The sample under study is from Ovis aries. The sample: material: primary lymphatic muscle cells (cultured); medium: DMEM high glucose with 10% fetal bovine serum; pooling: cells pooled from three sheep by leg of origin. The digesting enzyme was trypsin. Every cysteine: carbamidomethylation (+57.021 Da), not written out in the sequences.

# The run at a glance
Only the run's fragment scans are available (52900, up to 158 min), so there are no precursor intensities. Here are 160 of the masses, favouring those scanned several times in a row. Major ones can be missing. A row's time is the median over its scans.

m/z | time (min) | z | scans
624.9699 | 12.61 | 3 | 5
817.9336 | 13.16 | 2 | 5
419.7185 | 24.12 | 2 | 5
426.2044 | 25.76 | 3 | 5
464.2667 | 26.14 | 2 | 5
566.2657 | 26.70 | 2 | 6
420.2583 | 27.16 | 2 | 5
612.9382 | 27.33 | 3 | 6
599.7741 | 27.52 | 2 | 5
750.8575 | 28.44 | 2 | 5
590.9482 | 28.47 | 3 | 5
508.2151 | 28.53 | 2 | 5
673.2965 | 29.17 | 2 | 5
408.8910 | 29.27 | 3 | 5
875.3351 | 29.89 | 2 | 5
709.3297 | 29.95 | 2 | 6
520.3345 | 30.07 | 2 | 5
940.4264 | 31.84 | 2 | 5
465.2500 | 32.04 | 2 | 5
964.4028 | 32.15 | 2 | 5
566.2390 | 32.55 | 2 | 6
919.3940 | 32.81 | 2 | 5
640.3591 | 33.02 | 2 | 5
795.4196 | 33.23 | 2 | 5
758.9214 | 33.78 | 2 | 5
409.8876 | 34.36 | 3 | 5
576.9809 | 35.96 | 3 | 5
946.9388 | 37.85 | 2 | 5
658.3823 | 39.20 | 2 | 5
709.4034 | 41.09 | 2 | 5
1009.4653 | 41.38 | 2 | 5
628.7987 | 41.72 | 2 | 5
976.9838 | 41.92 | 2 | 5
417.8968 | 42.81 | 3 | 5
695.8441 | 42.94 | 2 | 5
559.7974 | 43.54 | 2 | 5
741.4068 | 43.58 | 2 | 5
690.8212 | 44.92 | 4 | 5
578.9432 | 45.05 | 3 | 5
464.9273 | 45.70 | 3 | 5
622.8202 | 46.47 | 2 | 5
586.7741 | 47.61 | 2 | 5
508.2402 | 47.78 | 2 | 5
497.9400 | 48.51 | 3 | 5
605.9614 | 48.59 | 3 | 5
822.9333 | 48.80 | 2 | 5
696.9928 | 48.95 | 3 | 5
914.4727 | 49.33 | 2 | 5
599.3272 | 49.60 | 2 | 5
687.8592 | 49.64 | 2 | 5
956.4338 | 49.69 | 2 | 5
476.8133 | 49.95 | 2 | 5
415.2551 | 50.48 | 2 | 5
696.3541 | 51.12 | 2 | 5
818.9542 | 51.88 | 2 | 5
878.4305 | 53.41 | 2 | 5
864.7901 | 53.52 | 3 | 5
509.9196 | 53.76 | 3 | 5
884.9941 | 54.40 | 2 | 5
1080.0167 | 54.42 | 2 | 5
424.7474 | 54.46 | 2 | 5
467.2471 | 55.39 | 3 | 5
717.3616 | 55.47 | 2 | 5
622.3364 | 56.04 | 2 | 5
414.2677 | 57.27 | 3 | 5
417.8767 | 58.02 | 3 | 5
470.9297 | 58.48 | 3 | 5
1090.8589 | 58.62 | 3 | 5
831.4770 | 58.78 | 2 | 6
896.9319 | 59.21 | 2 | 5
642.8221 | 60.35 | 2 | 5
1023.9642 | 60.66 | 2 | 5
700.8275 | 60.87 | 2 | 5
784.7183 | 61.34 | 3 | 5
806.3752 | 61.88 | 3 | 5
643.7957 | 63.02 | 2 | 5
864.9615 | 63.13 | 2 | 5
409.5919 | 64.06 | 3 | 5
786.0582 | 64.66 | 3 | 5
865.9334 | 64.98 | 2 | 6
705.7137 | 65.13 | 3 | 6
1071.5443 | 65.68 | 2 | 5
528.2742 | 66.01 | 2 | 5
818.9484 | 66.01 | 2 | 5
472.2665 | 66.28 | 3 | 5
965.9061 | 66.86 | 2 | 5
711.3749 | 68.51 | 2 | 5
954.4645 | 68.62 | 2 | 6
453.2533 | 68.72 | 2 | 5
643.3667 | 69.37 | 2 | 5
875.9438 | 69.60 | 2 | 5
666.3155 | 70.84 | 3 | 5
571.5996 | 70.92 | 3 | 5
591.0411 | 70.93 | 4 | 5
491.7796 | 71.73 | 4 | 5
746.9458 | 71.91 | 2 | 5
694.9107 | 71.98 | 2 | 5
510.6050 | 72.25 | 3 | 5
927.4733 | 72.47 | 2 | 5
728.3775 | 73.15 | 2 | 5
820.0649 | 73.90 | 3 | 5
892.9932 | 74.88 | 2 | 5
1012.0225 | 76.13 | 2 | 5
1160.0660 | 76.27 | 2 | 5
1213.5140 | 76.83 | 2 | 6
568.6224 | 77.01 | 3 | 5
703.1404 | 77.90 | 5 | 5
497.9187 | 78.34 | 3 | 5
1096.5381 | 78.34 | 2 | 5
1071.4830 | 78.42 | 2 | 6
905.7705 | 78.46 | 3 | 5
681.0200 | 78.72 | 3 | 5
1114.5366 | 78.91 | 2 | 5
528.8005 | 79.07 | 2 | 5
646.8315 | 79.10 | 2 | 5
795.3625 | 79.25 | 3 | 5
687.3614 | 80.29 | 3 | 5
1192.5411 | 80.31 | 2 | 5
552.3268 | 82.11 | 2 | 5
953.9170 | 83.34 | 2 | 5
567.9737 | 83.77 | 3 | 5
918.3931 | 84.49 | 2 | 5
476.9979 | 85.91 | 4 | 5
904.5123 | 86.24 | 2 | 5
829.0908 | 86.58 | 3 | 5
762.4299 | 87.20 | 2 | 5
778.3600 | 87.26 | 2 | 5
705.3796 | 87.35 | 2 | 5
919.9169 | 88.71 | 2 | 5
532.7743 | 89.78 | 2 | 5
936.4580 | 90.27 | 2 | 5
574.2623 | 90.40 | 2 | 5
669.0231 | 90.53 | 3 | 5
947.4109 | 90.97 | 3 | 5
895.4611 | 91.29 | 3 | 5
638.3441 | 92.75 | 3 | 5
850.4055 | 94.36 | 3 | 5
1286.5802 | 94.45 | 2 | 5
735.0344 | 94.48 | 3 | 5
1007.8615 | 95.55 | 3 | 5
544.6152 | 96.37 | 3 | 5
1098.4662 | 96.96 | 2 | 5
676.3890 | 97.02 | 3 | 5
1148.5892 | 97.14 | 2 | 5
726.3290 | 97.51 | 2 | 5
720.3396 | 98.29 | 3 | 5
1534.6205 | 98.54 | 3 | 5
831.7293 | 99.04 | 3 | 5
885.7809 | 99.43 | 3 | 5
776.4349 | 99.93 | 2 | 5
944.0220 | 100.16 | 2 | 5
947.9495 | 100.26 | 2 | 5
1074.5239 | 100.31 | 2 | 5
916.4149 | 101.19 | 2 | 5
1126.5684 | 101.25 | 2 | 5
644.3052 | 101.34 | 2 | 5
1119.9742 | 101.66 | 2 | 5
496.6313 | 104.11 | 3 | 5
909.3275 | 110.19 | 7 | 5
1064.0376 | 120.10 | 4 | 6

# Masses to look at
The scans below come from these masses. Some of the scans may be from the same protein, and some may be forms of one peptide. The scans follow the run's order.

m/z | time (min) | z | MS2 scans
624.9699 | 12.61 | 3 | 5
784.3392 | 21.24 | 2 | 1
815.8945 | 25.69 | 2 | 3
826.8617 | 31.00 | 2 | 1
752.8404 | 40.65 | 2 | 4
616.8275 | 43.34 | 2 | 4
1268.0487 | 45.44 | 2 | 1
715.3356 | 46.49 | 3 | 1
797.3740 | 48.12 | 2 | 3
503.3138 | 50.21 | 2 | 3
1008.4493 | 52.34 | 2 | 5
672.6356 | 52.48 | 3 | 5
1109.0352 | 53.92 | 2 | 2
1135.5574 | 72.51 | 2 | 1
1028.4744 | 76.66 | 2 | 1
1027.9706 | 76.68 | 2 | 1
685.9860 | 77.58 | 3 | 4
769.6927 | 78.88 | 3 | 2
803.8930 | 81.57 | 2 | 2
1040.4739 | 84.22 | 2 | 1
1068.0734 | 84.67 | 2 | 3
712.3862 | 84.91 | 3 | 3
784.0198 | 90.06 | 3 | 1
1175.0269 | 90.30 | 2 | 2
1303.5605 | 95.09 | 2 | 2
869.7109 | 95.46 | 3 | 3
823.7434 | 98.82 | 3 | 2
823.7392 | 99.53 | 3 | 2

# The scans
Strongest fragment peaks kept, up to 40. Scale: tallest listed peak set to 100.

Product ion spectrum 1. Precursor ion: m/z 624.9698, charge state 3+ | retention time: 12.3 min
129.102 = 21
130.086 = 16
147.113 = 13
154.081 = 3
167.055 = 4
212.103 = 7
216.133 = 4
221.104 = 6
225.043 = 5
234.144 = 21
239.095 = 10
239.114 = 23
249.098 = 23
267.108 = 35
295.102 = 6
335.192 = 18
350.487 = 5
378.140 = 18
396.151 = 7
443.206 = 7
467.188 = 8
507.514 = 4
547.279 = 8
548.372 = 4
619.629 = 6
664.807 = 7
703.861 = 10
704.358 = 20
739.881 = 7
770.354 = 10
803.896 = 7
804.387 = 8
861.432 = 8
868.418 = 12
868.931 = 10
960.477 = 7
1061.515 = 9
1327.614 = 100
Annotated peaks:
129.102,y1-H2O
130.086,y1-NH3
147.113,y1
212.103,int(NP)
216.133,y2-H2O
234.144,y2
239.114,a2
249.098,b2-H2O
267.108,b2
335.192,y3
378.140,b3-H2O
396.151,b3
467.188,b4
703.861,y13 2+
803.896,y15 2+
868.418,y16 2+
1327.614,b12
Shortlist:
- HEEAPGHRPTTNPNTSK: very strong, 99%
From: Cysteine and glycine-rich protein 1 (JEQ12_004058, A0A835ZW16)

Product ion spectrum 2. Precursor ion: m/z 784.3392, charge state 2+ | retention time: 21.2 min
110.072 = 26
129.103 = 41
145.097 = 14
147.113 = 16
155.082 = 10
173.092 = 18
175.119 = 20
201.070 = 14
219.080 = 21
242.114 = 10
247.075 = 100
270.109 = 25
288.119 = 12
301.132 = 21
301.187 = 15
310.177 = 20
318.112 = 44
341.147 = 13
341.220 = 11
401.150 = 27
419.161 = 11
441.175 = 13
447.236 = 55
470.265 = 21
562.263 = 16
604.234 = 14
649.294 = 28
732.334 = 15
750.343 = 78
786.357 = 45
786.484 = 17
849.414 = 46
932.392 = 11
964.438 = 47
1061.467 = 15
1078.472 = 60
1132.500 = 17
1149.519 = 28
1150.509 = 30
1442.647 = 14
Annotated peaks:
110.072,immonium H
129.103,y1-H2O
145.097,int(AT-CO)
147.113,y1
155.082,int(AT-H2O)
173.092,int(AT)
219.080,a2
247.075,b2
270.109,int(DAT-H2O)
288.119,int(DAT)
301.132,int(HY)
310.177,y2
318.112,b3
401.150,b4-H2O
419.161,b4
441.175,int(TSDH)
447.236,y3
562.263,y4
604.234,b6
649.294,y5
732.334,y6-H2O
750.343,y6
849.414,y7
964.438,y8
1078.472,y9
1132.500,y10-NH3
1149.519,y10
Shortlist:
- MDATANDVTSDHYK: very strong, 99%
From: Protein disulfide-isomerase A4 (JEQ12_015860, A0A6P7E144)

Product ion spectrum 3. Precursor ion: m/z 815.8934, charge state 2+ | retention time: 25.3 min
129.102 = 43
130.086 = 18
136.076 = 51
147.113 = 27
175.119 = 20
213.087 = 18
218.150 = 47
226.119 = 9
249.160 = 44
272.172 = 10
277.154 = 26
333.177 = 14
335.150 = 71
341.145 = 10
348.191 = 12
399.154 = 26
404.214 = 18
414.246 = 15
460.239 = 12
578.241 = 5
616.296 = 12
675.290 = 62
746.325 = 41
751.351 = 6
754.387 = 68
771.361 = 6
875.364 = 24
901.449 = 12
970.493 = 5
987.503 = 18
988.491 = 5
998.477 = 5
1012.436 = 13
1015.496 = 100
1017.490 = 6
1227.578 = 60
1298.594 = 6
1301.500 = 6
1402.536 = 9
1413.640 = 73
Annotated peaks:
129.102,y1-H2O
130.086,y1-NH3
147.113,y1
213.087,int(PD)
218.150,y2
226.119,int(PAG)
333.177,y3
341.145,int(PAGD)
399.154,int(PDAD)
404.214,y4
414.246,b4
616.296,y6
754.387,b8
901.449,b9
987.503,a10
998.477,b10-NH3
1015.496,b10
1227.578,b12
1413.640,b14
Shortlist:
- GTVRPAGDFNPDADAK: very strong, 99%
From: Annexin A6 (ANXA6, A0AC11BTE7)

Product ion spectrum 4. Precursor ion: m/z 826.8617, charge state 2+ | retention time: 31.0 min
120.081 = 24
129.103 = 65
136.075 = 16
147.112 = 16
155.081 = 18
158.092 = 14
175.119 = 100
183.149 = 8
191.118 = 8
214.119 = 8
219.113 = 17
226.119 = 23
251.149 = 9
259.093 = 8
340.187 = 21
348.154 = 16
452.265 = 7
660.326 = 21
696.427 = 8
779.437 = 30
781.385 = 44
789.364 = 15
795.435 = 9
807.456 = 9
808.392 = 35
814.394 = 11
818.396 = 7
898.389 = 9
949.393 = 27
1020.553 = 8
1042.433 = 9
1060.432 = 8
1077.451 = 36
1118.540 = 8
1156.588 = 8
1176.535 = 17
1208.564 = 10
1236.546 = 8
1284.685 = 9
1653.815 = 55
Annotated peaks:
120.081,immonium F
158.092,y1-NH3
175.119,y1
191.118,a2
219.113,b2
348.154,b3
660.326,y6
789.364,y7
949.393,y8
1060.432,y9-NH3
1077.451,y9
Shortlist:
- FAEEVQCEGGSFHR: very strong, 99%
From: Cysteine and glycine-rich protein 1 (JEQ12_004058, A0A835ZW16)

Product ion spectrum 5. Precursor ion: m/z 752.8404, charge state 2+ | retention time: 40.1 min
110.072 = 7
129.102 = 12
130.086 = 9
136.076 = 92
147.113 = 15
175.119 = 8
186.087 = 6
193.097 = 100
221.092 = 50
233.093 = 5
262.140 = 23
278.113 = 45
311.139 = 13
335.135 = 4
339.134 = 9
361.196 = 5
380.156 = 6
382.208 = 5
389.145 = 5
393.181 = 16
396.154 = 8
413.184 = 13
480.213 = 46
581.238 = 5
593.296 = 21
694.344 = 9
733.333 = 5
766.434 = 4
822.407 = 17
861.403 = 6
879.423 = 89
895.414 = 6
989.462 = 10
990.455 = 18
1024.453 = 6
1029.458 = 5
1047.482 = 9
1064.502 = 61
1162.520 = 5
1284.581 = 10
Annotated peaks:
129.102,y1-H2O
130.086,y1-NH3
136.076,immonium Y
147.113,y1
186.087,int(GQ)
193.097,a2
221.092,b2
262.140,y2
278.113,b3
393.181,y3
480.213,y4
593.296,y5
694.344,y6
822.407,y8
879.423,y9
989.462,y10-H2O
990.455,y10-NH3
1047.482,y11-NH3
1064.502,y11
1284.581,y13
Shortlist:
- GYGYGQGAGTLSMDK: very strong, 99%
From: Cysteine and glycine-rich protein 1 (JEQ12_004058, A0A835ZW16)

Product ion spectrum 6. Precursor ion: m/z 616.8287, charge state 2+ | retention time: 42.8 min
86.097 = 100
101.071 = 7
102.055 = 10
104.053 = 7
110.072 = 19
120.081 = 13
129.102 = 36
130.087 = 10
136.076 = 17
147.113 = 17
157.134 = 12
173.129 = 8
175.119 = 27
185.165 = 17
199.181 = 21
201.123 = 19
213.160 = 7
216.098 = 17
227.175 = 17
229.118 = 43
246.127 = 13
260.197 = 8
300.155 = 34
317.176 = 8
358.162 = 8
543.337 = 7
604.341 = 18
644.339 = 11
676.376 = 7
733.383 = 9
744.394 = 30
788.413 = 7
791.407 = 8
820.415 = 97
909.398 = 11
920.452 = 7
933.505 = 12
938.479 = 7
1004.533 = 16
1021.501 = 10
Annotated peaks:
86.097,immonium L/I
102.055,immonium E
175.119,y1
201.123,a2
229.118,b2
300.155,b3
604.341,y6
733.383,y7
820.415,y8
933.505,y9
1004.533,y10
Shortlist:
- IDAISESALASR: very strong, 99%
From: Protein disulfide-isomerase A4 (JEQ12_015860, A0A6P7E144)

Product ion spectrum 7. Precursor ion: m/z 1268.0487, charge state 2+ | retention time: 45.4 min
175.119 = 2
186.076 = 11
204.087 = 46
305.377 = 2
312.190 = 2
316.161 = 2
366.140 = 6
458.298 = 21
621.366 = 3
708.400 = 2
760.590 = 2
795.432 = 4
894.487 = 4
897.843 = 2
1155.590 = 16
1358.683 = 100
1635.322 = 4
Annotated peaks: none made
Shortlist: unidentified

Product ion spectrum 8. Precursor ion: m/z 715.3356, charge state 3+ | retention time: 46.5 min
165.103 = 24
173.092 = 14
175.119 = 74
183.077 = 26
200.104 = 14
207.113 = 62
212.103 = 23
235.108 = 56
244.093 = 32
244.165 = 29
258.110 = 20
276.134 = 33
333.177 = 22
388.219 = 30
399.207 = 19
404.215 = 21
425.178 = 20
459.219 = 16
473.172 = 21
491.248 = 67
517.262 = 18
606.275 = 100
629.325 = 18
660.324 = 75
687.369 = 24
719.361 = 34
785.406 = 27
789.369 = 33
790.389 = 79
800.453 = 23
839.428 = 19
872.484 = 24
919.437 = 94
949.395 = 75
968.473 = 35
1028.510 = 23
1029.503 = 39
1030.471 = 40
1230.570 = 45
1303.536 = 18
Relative to scan 4, this peptide measures about 491.28 Da heavier. Shared peaks include that scan's y1, y6, y7 and y8. Shifted by that mass: that scan's b3 to 839.428 (b7 here).
Annotated peaks:
175.119,y1
244.093,int(EGG)
660.324,y6
789.369,y7
839.428,b7
949.395,y8
968.473,b8
Shortlist:
- KTVYFAEEVQCEGGSFHR: strong, 90%
From: Cysteine and glycine-rich protein 1 (JEQ12_004058, A0A835ZW16)
Probable second peptide in the scan: EAGAGGLAIAVEGPSK (2+), giving b3 258.110, y4 388.219, y5 517.262, y7 687.369, y8 800.453

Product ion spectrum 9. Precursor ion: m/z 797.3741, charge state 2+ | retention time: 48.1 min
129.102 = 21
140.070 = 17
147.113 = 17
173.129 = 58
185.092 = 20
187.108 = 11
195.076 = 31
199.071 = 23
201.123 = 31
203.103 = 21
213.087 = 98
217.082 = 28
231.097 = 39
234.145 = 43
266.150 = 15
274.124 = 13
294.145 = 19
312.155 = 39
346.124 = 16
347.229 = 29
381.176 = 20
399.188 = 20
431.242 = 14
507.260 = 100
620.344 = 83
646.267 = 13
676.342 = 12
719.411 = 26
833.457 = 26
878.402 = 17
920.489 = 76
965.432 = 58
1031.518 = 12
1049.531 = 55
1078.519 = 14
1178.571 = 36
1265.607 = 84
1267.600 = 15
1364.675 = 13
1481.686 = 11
Annotated peaks:
129.102,y1-H2O
147.113,y1
173.129,a2
201.123,b2
312.155,b3-H2O
431.242,y3
676.342,y6
878.402,y8
965.432,y9
1078.519,y10
Shortlist:
- SLEDALSSDTSGHFK: very strong, 99%
From: Annexin A6 (ANXA6, A0AC11BTE7)

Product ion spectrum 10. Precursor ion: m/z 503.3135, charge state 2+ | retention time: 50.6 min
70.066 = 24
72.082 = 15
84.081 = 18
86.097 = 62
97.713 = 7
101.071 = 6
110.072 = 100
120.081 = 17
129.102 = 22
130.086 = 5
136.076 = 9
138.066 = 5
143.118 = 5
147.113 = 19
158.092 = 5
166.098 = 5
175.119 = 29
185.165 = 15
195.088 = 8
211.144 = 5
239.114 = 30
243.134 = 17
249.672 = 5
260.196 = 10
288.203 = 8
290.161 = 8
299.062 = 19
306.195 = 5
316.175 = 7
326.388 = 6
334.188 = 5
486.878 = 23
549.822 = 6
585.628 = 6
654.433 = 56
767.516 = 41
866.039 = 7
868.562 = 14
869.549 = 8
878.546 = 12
Annotated peaks:
70.066,immonium P
72.082,immonium V
86.097,immonium L/I
110.072,immonium H
158.092,y1-NH3
175.119,y1
211.144,int(LP)
239.114,b2
288.203,y2
334.188,b3-H2O
654.433,y6
767.516,y7
868.562,y8
Shortlist:
- HTLPLVGLR: very strong, 99%
From: Protein disulfide-isomerase A4 (JEQ12_015860, A0A6P7E144)

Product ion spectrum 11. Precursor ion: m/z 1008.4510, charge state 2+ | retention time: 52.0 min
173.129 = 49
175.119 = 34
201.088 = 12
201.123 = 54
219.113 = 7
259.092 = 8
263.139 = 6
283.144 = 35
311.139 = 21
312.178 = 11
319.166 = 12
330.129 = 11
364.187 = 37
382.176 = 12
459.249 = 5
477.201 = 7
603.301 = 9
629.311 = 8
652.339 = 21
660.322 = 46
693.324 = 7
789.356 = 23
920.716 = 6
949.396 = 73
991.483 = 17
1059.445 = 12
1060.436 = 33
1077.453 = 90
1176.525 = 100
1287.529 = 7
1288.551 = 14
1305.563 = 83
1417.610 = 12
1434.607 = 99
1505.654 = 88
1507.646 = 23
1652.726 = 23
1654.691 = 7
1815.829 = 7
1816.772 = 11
Against scan 8, the neutral mass is about 128.10 Da lighter. Shared peaks include that scan's y1, y6 and y8.
Annotated peaks:
173.129,a2
175.119,y1
201.088,int(AE)
201.123,b2
219.113,int(FA)
259.092,int(EE)
263.139,int(VY)
283.144,int(YF-CO)
311.139,int(YF)
312.178,y2
330.129,int(AEE)
364.187,b3
382.176,int(YFA)
459.249,y3
477.201,int(FAEE)
603.301,y5
660.322,y6
693.324,b6-H2O
949.396,y8
1059.445,y9-H2O
1060.436,y9-NH3
1077.453,y9
1176.525,y10
1288.551,y11-NH3
1305.563,y11
1434.607,y12
1505.654,y13
1652.726,y14
Shortlist:
- TVYFAEEVQCEGGSFHR: very strong, 99%
From: Cysteine and glycine-rich protein 1 (JEQ12_004058, A0A835ZW16)

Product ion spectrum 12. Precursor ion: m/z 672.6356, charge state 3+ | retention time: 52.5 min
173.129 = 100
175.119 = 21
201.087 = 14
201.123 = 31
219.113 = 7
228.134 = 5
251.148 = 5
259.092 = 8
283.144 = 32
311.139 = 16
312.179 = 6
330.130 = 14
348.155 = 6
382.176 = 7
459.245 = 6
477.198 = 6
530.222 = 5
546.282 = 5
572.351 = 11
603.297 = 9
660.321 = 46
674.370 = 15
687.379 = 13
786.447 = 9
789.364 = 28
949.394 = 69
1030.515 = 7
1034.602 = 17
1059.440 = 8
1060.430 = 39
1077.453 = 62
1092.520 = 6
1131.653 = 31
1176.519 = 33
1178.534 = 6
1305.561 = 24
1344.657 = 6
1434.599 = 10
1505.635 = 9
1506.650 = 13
The same neutral mass as scan 11, in a different charge state and at about the same time. The peaks in common include that scan's y5, y6, y8, y9, y10, y11, y12 and y13.
Annotated peaks:
173.129,a2
175.119,y1
201.087,int(AE)
201.123,b2
219.113,int(FA)
228.134,int(VQ)
259.092,int(EE)
283.144,int(YF-CO)
311.139,int(YF)
312.179,y2
330.130,int(AEE)
348.155,int(FAE)
382.176,int(YFA)
459.245,y3
477.198,int(FAEE)
530.222,y9-H2O 2+
546.282,y4
603.297,y5
660.321,y6
789.364,y7
949.394,y8
1059.440,y9-H2O
1060.430,y9-NH3
1077.453,y9
1176.519,y10
1305.561,y11
1434.599,y12
1505.635,y13
1506.650,y13 M+1
Shortlist:
- TVYFAEEVQCEGGSFHR: very strong, 99%
From: Cysteine and glycine-rich protein 1 (JEQ12_004058, A0A835ZW16)

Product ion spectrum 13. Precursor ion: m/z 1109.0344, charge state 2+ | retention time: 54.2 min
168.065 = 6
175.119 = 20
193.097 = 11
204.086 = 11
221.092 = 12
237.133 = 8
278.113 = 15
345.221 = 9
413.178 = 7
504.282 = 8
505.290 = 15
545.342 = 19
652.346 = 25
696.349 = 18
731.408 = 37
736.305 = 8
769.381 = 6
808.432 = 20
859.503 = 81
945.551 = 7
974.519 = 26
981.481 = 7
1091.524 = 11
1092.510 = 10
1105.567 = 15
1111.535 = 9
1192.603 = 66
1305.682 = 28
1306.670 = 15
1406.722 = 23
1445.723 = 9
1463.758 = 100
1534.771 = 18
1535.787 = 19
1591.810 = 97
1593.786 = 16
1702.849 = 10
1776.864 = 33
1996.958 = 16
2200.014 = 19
Relative to scan 5, the neutral mass is about 712.39 Da heavier. Shared peaks include that scan's b2 and b3. Shifted by that mass: scan 5's y1 to 859.503 (y8 here), y2 to 974.519 (y9 here), y3 to 1105.567 (y10 here), y4 to 1192.603 (y11 here), y5 to 1305.682 (y12 here).
Annotated peaks:
175.119,y1
193.097,a2
221.092,b2
278.113,b3
345.221,y3
545.342,y5
731.408,y7
736.305,b8-H2O
859.503,y8
974.519,y9
1105.567,y10
1192.603,y11
1305.682,y12
1406.722,y13
1445.723,y14-H2O
1463.758,y14
1534.771,y15
1535.787,y15 M+1
1591.810,y16
1702.849,y17-NH3
1776.864,y18
1996.958,y20
Shortlist:
- GYGYGQGAGTLSMDKGESLGIR: very strong, 99%
From: Cysteine and glycine-rich protein 1 (JEQ12_004058, A0A835ZW16)

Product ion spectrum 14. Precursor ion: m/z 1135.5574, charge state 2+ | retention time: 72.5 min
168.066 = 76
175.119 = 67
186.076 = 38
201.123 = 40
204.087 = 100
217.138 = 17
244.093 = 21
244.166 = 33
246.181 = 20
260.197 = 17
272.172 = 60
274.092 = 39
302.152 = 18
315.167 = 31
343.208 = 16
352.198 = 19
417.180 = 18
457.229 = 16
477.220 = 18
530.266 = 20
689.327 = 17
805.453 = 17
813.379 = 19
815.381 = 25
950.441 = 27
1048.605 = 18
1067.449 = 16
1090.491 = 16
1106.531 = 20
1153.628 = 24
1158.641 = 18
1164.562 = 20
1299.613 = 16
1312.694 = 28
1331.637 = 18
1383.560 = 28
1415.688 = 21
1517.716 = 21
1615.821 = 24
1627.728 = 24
Annotated peaks:
217.138,a2
246.181,y2
302.152,b3
530.266,b5
813.379,y7
950.441,y8
1106.531,b11
1164.562,y10
1415.688,y13
1627.728,y15
Shortlist:
- IMGLDLPDGGHLTHGYMTDVK: strong, 90%
From: Serine hydroxymethyltransferase 2 (SHMT2, A0AC11AT16)

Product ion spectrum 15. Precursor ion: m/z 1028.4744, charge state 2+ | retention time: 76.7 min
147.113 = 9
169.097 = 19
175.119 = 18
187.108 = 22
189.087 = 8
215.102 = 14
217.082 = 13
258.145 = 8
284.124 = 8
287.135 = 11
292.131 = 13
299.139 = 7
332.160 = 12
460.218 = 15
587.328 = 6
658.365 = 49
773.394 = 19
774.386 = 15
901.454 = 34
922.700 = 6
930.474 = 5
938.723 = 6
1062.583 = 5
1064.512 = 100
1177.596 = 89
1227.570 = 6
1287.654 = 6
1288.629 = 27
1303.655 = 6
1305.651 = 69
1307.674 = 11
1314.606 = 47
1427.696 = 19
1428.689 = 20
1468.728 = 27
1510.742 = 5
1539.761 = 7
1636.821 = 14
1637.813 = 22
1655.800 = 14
Annotated peaks:
169.097,int(PA)
175.119,y1
189.087,a2
217.082,b2
284.124,int(DPA)
292.131,int(YQ)
332.160,int(PAY)
460.218,int(PAYQ)
587.328,y5
658.365,y6
773.394,y7
901.454,y8
1064.512,y9
1177.596,y10
1287.654,y11-H2O
1288.629,y11-NH3
1305.651,y11
1468.728,y12
1539.761,y13
1636.821,y14
1637.813,y14 M+1
Shortlist:
- SESDPAYQLYQDAANNLR selected as M+1: very strong, 99%
From: Protein disulfide-isomerase A4 (JEQ12_015860, A0A6P7E144)

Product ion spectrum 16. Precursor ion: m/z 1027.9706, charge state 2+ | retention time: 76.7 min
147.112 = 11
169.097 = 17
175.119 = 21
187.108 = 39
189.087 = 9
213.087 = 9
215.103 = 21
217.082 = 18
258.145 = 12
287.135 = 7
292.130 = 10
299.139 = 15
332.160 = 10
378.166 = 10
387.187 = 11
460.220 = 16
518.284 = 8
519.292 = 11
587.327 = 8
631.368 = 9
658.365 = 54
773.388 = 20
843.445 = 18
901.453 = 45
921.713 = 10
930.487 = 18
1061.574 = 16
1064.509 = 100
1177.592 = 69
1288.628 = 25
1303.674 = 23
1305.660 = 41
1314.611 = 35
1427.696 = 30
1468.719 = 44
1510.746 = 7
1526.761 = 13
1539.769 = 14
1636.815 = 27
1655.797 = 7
Annotated peaks:
169.097,int(PA)
175.119,y1
189.087,a2
213.087,int(DP)
217.082,b2
292.130,int(YQ)
332.160,int(PAY)
460.220,int(PAYQ)
587.327,y5
658.365,y6
773.388,y7
901.453,y8
1064.509,y9
1177.592,y10
1288.628,y11-NH3
1305.660,y11
1468.719,y12
1539.769,y13
1636.815,y14
Shortlist:
- SESDPAYQLYQDAANNLR: very strong, 99%
From: Protein disulfide-isomerase A4 (JEQ12_015860, A0A6P7E144)
Probable second peptide in the scan: DVYYNNMEEVCGGDKPYLSPDILEEK (3+), giving y1 147.112, b2 215.103, b3 378.166, y4 518.284, y5 631.368, y7 843.445, y11 1303.674

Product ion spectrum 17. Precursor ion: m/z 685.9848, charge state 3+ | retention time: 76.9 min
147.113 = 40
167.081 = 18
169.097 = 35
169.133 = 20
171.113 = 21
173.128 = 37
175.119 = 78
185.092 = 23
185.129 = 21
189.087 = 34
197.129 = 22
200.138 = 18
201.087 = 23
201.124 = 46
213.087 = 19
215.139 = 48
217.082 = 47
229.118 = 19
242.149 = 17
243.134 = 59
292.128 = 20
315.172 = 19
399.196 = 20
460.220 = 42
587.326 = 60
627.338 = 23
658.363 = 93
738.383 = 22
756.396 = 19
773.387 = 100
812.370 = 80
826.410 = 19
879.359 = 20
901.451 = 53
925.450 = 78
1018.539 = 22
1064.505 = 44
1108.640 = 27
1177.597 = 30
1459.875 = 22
Annotated peaks:
175.119,y1
189.087,a2
217.082,b2
460.220,int(PAYQ)
587.326,y5
658.363,y6
773.387,y7
901.451,y8
1064.505,y9
1177.597,y10
Shortlist:
- SESDPAYQLYQDAANNLR selected as M+1: strong, 90%
From: Protein disulfide-isomerase A4 (JEQ12_015860, A0A6P7E144)

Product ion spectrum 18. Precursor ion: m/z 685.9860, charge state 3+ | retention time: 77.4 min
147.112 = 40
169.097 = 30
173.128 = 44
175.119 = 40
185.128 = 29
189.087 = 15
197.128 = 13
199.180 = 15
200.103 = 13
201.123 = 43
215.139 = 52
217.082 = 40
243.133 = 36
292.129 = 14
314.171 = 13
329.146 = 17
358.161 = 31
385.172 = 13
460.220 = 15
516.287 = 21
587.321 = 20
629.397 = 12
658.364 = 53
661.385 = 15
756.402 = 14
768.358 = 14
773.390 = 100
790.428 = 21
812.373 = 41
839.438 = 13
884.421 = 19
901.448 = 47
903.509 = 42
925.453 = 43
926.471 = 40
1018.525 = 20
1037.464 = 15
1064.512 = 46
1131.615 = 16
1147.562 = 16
Annotated peaks:
175.119,y1
189.087,a2
217.082,b2
460.220,int(PAYQ)
516.287,y4
587.321,y5
658.364,y6
773.390,y7
884.421,y8-NH3
901.448,y8
1064.512,y9
Shortlist:
- SESDPAYQLYQDAANNLR selected as M+1: strong, 90%
From: Protein disulfide-isomerase A4 (JEQ12_015860, A0A6P7E144)

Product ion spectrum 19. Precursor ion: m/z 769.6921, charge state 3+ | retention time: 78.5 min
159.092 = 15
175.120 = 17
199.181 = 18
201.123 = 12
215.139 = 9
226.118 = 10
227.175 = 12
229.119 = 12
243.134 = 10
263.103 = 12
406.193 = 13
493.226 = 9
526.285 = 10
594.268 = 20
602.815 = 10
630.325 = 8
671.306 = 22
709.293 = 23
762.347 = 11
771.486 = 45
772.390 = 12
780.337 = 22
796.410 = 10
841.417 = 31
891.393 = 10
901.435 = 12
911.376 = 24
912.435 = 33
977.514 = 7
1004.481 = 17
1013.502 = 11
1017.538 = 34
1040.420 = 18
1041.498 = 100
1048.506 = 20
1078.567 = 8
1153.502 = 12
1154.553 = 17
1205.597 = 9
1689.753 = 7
Annotated peaks:
199.181,int(IL-CO)
215.139,int(EI-CO)
227.175,int(IL)
243.134,int(EI)
406.193,y4
493.226,y5
594.268,y6
671.306,b6
709.293,y7
780.337,y8
841.417,b8
911.376,y9
1013.502,a10
1040.420,y10
1041.498,b10
1153.502,y11
Shortlist:
- AREDAQVAAEILEMADTSSGDK: strong, 90%
From: Annexin A6 (ANXA6, A0AC11BTE7)

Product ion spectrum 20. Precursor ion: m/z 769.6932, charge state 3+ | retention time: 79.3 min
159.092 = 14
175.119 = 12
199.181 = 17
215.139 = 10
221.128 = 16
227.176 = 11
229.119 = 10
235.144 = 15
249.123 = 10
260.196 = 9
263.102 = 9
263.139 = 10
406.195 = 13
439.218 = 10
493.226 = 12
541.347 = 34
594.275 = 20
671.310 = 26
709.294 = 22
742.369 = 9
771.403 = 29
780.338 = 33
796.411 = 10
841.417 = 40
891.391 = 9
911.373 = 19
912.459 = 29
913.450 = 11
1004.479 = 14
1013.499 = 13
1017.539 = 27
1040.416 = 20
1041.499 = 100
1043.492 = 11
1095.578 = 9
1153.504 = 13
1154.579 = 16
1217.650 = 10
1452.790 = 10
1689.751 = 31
Same precursor as scan 19. The peaks in common include scan 19's y4, y5, y6, y7, y8, y9, y10 and y11.
Annotated peaks:
199.181,int(IL-CO)
227.176,int(IL)
406.195,y4
493.226,y5
594.275,y6
671.310,b6
709.294,y7
780.338,y8
841.417,b8
911.373,y9
912.459,b9
1013.499,a10
1040.416,y10
1041.499,b10
1153.504,y11
1154.579,b11
Shortlist:
- AREDAQVAAEILEMADTSSGDK: strong, 90%
From: Annexin A6 (ANXA6, A0AC11BTE7)

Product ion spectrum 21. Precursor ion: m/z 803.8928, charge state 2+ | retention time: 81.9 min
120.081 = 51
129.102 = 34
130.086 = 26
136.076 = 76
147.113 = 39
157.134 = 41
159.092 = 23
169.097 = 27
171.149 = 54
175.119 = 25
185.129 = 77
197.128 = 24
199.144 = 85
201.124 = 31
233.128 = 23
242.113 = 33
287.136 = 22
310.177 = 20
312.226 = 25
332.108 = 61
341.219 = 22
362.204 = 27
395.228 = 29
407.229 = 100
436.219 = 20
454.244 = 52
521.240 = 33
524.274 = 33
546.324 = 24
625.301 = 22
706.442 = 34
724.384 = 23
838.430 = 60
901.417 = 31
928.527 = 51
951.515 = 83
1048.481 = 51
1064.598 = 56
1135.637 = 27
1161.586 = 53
Annotated peaks:
120.081,immonium F
129.102,y1-H2O
130.086,y1-NH3
136.076,immonium Y
147.113,y1
169.097,b2-H2O
310.177,y2
407.229,y3
521.240,y4-NH3
625.301,y5
901.417,y7
1048.481,y8
Shortlist:
- VSATSIFFESMPYK: very strong, 99%
From: Serine hydroxymethyltransferase 2 (SHMT2, A0AC11AT16)

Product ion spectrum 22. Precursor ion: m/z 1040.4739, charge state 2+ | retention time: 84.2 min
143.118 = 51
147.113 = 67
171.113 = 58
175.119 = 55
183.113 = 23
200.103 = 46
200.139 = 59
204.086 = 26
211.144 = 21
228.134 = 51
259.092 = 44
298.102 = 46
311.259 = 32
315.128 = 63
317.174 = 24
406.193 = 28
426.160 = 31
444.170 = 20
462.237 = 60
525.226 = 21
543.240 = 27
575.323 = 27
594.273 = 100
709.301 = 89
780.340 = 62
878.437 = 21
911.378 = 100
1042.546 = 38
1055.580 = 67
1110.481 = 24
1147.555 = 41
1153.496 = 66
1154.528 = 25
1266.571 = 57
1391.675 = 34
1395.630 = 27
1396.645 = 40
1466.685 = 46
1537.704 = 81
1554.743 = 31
Against scan 19, the neutral mass is about 227.12 Da lighter. Shared peaks include scan 19's y4, y6, y7, y8, y9 and y11.
Annotated peaks:
143.118,int(VA-CO)
147.113,y1
171.113,int(VA)
200.103,int(AQ)
200.139,int(QV-CO)
228.134,int(QV)
298.102,b3-H2O
315.128,int(DAQ)
406.193,y4
426.160,b4-H2O
444.170,b4
525.226,b5-H2O
543.240,b5
594.273,y6
709.301,y7
780.340,y8
911.378,y9
1153.496,y11
1395.630,y13
1396.645,y13 M+1
1537.704,y15
Shortlist:
- EDAQVAAEILEMADTSSGDK: very strong, 99%
From: Annexin A6 (ANXA6, A0AC11BTE7)

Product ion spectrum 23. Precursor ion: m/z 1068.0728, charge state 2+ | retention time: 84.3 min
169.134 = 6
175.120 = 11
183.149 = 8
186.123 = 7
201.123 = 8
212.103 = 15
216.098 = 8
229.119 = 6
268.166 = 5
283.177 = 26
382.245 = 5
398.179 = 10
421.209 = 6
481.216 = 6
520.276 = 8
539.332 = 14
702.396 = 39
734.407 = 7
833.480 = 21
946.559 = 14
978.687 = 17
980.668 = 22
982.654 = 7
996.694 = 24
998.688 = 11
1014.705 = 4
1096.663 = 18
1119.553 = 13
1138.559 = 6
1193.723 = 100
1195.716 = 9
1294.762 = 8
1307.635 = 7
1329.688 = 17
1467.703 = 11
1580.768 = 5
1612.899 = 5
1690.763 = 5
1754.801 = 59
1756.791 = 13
Annotated peaks:
201.123,a2
229.119,b2
398.179,int(PNW)
421.209,int(PPPE)
520.276,int(PPPEV)
1096.663,y10
1193.723,y11
1294.762,y12
Shortlist:
- EVSQPNWTPPPEVTLVLTK: weak, 60%
- none of these: weak, 40%
From: Protein disulfide-isomerase A4 (JEQ12_015860, A0A6P7E144), if the peptide is right

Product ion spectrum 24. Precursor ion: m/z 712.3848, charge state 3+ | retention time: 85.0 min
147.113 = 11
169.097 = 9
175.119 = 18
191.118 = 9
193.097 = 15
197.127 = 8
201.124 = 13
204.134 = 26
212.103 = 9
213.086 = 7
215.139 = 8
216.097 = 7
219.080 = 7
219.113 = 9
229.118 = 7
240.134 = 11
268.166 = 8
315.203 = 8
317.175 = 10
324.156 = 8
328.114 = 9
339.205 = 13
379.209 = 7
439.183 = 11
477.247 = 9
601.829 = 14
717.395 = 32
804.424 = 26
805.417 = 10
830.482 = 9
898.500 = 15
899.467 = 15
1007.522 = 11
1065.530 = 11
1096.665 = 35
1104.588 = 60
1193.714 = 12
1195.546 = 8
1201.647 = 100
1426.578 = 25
Annotated peaks:
147.113,y1
201.124,a2
229.118,b2
1096.665,y10
1193.714,y11
Shortlist:
- EVSQPNWTPPPEVTLVLTK: weak, 60%
- none of these: weak, 40%
From: Protein disulfide-isomerase A4 (JEQ12_015860, A0A6P7E144), if the peptide is right

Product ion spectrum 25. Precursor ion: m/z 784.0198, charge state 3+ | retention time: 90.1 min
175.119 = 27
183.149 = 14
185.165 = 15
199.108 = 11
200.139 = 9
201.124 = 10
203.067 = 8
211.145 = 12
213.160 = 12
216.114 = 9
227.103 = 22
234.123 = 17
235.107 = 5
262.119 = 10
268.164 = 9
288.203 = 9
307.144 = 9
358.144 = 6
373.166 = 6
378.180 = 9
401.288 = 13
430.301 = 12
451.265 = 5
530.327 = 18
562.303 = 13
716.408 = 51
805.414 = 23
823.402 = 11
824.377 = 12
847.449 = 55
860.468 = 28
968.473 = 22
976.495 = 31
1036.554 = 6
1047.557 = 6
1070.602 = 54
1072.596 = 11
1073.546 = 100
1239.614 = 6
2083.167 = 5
Annotated peaks:
175.119,y1
199.108,int(PE-CO)
201.124,int(LS)
203.067,int(SD)
216.114,a2
227.103,int(PE)
288.203,y2
358.144,int(PEM)
401.288,y3
530.327,y4
716.408,y5
847.449,y6
976.495,y7
1073.546,y8
Shortlist:
- GWSGQENLSDSDPEMWELLR selected as M+1: strong, 85%
- none of these: very weak, 15%
From: Serine hydroxymethyltransferase 2 (SHMT2, A0AC11AT16)

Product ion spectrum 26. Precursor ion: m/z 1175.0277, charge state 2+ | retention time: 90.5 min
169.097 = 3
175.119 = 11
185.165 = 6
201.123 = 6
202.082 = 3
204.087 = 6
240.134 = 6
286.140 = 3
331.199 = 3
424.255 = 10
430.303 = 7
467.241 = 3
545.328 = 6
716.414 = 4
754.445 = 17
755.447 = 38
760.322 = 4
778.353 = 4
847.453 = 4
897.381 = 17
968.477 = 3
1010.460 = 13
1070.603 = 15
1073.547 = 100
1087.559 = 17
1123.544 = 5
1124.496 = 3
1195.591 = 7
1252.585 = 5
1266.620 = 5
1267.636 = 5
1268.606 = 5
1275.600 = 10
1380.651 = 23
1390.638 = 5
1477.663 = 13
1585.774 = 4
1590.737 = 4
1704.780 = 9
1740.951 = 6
Annotated peaks:
175.119,y1
716.414,y5
847.453,y6
1073.547,y8
1275.600,y10
1390.638,y11
1477.663,y12
1590.737,y13
1704.780,y14
Shortlist:
- GWSGQENLSDSDPEMWELLR: strong, 90%
From: Serine hydroxymethyltransferase 2 (SHMT2, A0AC11AT16)

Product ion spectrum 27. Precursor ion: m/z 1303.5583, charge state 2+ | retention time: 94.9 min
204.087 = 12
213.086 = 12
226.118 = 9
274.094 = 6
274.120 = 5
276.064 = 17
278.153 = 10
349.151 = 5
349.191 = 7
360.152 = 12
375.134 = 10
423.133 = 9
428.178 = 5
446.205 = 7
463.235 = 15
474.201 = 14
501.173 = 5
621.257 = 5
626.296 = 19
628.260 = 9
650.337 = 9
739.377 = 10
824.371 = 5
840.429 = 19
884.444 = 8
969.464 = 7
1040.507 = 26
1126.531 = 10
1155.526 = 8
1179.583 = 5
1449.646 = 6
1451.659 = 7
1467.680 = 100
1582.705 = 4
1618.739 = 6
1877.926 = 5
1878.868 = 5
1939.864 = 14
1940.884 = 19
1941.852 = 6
Annotated peaks:
213.086,int(PD)
226.118,b3-H2O
276.064,int(CD)
278.153,y2
349.151,int(YNA)
349.191,y3
375.134,int(VCD)
423.133,int(CDF)
428.178,int(PSQD)
446.205,y4-NH3
463.235,y4
474.201,int(PDFN)
501.173,b5-H2O
626.296,y5
628.260,int(PSQDAE)
739.377,y6
840.429,y7
969.464,y8
1040.507,y9
1155.526,y10
1467.680,y13
1940.884,y17
Shortlist:
- GSVCDFPDFNPSQDAETLYNAMK: very strong, 99%
From: Annexin A6 (ANXA6, A0AC11BTE7)

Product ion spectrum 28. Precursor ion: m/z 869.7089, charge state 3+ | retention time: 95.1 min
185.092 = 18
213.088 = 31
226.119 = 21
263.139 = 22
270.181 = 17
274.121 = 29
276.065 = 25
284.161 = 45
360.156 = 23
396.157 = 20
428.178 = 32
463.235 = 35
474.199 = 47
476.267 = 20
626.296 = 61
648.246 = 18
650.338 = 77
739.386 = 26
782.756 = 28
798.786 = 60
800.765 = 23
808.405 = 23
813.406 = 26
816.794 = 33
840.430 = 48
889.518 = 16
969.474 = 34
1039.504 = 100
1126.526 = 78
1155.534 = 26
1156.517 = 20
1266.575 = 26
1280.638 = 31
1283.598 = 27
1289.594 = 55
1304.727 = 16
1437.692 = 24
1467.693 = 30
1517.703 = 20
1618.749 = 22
Annotated peaks:
226.119,b3-H2O
360.156,int(DFP)
428.178,int(PSQD)
463.235,y4
474.199,int(PDFN)
626.296,y5
648.246,b6-H2O
739.386,y6
840.430,y7
969.474,y8
1155.534,y10
1266.575,y11-NH3
1283.598,y11
1467.693,y13
Shortlist:
- GSVCDFPDFNPSQDAETLYNAMK selected as M+1: moderate, 75%
- GSVCDFPDFN[Deamidated]PSQDAETLYNAMK: very weak, 10%
From: Annexin A6 (ANXA6, A0AC11BTE7)

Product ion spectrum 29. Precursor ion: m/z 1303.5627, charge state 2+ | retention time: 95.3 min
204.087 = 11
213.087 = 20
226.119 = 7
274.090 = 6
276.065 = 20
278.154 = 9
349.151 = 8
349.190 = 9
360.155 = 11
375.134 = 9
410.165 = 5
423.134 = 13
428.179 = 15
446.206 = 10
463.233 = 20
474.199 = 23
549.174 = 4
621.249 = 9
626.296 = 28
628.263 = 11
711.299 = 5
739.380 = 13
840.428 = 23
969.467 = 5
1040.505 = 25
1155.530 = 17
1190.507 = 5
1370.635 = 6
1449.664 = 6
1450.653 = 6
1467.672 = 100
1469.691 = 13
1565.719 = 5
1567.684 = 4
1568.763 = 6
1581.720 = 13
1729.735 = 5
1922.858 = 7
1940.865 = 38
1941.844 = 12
Same precursor as scan 27 and at about the same time. The peaks in common include scan 27's y5, y6, y7, y8, y9, y10, y13 and y17.
Annotated peaks:
213.087,int(PD)
226.119,b3-H2O
276.065,int(CD)
278.154,y2
349.151,int(YNA)
349.190,y3
360.155,int(DFP)
375.134,int(VCD)
423.134,int(CDF)
428.179,int(PSQD)
446.206,y4-NH3
463.233,y4
474.199,int(PDFN)
626.296,y5
739.380,y6
840.428,y7
969.467,y8
1040.505,y9
1155.530,y10
1370.635,y12
1449.664,y13-H2O
1450.653,y13-NH3
1467.672,y13
1581.720,y14
1922.858,y17-H2O
1940.865,y17
Shortlist:
- GSVCDFPDFNPSQDAETLYNAMK: very strong, 99%
From: Annexin A6 (ANXA6, A0AC11BTE7)

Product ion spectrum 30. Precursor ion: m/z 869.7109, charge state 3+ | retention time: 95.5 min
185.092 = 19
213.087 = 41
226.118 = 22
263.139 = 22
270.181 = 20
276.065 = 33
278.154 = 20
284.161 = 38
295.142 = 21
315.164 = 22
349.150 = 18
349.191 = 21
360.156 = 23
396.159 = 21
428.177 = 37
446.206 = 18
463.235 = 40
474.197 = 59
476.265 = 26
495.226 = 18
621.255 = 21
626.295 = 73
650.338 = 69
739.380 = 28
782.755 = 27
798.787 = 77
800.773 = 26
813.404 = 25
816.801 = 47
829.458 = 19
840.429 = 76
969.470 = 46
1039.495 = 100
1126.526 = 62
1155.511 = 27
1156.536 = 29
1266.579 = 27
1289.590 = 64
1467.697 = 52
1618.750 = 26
Annotated peaks:
226.118,b3-H2O
278.154,y2
349.150,int(YNA)
349.191,y3
360.156,int(DFP)
428.177,int(PSQD)
446.206,y4-NH3
463.235,y4
474.197,int(PDFN)
626.295,y5
739.380,y6
840.429,y7
969.470,y8
1266.579,y11-NH3
1467.697,y13
Shortlist:
- GSVCDFPDFNPSQDAETLYNAMK selected as M+1: strong, 85%
- none of these: very weak, 15%
From: Annexin A6 (ANXA6, A0AC11BTE7)

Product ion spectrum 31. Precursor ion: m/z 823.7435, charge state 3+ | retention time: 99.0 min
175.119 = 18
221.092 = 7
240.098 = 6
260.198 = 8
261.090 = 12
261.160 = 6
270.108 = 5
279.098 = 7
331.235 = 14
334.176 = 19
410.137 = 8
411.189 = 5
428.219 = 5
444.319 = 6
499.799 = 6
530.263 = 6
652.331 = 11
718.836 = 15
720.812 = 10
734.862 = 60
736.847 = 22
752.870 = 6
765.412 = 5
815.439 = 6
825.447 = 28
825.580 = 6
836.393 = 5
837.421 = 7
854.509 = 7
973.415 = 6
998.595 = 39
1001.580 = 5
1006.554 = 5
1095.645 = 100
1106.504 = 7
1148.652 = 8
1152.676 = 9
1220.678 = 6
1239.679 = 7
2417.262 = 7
Annotated peaks:
221.092,b2
260.198,y2
261.090,int(ME)
279.098,int(DY)
331.235,y3
334.176,b3
410.137,int(DYM)
411.189,int(PPSE)
444.319,y4
499.799,y9 2+
530.263,b5-H2O
652.331,int(PPSEQI)
973.415,b8
998.595,y9
1095.645,y10
1152.676,y11
Shortlist:
- YGIVDYMMEQSGPPSEQILALK: strong, 90%
From: Protein disulfide-isomerase A4 (JEQ12_015860, A0A6P7E144)

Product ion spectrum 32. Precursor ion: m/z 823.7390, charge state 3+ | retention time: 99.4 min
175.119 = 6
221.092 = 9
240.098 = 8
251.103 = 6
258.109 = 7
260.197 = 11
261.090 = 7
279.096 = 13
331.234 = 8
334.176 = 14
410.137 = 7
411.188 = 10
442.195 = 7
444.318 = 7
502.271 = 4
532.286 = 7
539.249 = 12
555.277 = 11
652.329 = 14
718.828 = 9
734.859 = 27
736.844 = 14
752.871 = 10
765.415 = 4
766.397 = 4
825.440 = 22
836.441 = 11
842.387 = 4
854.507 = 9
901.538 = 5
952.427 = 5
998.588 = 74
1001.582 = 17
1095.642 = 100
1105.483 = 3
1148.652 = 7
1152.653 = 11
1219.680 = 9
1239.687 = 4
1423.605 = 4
Same precursor as scan 31 and at about the same time. The peaks in common include that scan's b2, b3, y2, y3, y4, y9, y10 and y11.
Annotated peaks:
221.092,b2
240.098,int(EQ-H2O)
251.103,int(DY-CO)
258.109,int(EQ)
260.197,y2
261.090,int(ME)
279.096,int(DY)
331.234,y3
334.176,b3
410.137,int(DYM)
411.188,int(PPSE)
442.195,int(PSEQ)
444.318,y4
539.249,int(PPSEQ)
555.277,int(PSEQI)
652.329,int(PPSEQI)
901.538,y8
998.588,y9
1095.642,y10
1152.653,y11
1239.687,y12
Shortlist:
- YGIVDYMMEQSGPPSEQILALK: very strong, 99%
From: Protein disulfide-isomerase A4 (JEQ12_015860, A0A6P7E144)

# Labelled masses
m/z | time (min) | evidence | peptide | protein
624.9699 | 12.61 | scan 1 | HEEAPGHRPTTNPNTSK | Cysteine and glycine-rich protein 1 (A0A835ZW16)
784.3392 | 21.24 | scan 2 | MDATANDVTSDHYK | Protein disulfide-isomerase A4 (A0A6P7E144)
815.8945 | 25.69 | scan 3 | GTVRPAGDFNPDADAK | ANXA6
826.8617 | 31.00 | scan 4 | FAEEVQCEGGSFHR | Cysteine and glycine-rich protein 1 (A0A835ZW16)
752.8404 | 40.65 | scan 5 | GYGYGQGAGTLSMDK | Cysteine and glycine-rich protein 1 (A0A835ZW16)
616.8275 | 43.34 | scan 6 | IDAISESALASR | Protein disulfide-isomerase A4 (A0A6P7E144)
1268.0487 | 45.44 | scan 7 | unknown | -
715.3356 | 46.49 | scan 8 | KTVYFAEEVQCEGGSFHR | Cysteine and glycine-rich protein 1 (A0A835ZW16)
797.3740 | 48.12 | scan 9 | SLEDALSSDTSGHFK | ANXA6
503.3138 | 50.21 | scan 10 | HTLPLVGLR | Protein disulfide-isomerase A4 (A0A6P7E144)
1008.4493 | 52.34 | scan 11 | TVYFAEEVQCEGGSFHR | Cysteine and glycine-rich protein 1 (A0A835ZW16)
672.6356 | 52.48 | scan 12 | TVYFAEEVQCEGGSFHR | Cysteine and glycine-rich protein 1 (A0A835ZW16)
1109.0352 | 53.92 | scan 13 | GYGYGQGAGTLSMDKGESLGIR | Cysteine and glycine-rich protein 1 (A0A835ZW16)
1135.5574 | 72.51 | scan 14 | IMGLDLPDGGHLTHGYMTDVK | SHMT2
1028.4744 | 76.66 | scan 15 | SESDPAYQLYQDAANNLR selected as M+1 | Protein disulfide-isomerase A4 (A0A6P7E144)
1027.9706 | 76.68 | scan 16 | SESDPAYQLYQDAANNLR | Protein disulfide-isomerase A4 (A0A6P7E144)
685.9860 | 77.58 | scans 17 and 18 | SESDPAYQLYQDAANNLR selected as M+1 | Protein disulfide-isomerase A4 (A0A6P7E144)
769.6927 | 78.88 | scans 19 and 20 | AREDAQVAAEILEMADTSSGDK | ANXA6
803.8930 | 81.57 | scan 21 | VSATSIFFESMPYK | SHMT2
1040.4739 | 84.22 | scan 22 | EDAQVAAEILEMADTSSGDK | ANXA6
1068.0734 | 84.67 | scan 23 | EVSQPNWTPPPEVTLVLTK (uncertain) | Protein disulfide-isomerase A4 (A0A6P7E144), if the peptide is right
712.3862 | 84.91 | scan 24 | EVSQPNWTPPPEVTLVLTK (uncertain) | Protein disulfide-isomerase A4 (A0A6P7E144), if the peptide is right
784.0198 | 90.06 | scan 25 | GWSGQENLSDSDPEMWELLR selected as M+1 | SHMT2
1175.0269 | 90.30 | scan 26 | GWSGQENLSDSDPEMWELLR | SHMT2
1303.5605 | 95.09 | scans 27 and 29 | GSVCDFPDFNPSQDAETLYNAMK | ANXA6
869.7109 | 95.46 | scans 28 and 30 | GSVCDFPDFNPSQDAETLYNAMK selected as M+1 | ANXA6
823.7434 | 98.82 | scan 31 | YGIVDYMMEQSGPPSEQILALK | Protein disulfide-isomerase A4 (A0A6P7E144)
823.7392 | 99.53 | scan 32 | YGIVDYMMEQSGPPSEQILALK | Protein disulfide-isomerase A4 (A0A6P7E144)

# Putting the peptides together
- Scans 1, 4, 5, 8, 11, 12 and 13: 6 peptides of Cysteine and glycine-rich protein 1 (JEQ12_004058, A0A835ZW16). These scans cover residues 39-56 and 94-132 of its 217 residues.
- Scans 2, 6, 10, 15, 16, 17, 18, 31 and 32: 5 peptides of Protein disulfide-isomerase A4 (JEQ12_015860, A0A6P7E144). These scans cover residues 120-131, 273-294, 314-331, 392-400 and 582-595 of its 644 residues. Scans 23 and 24 may belong here too.
- Scans 3, 9, 19, 20, 22, 27, 28, 29 and 30: 5 peptides of Annexin A6 (ANXA6, A0AC11BTE7). These scans cover residues 92-114, 435-450, 564-578 and 599-620 of its 753 residues.
- Scans 14, 21, 25 and 26: 3 peptides of Serine hydroxymethyltransferase 2 (SHMT2, A0AC11AT16). These scans cover residues 40-59, 159-179 and 181-194 of its 502 residues.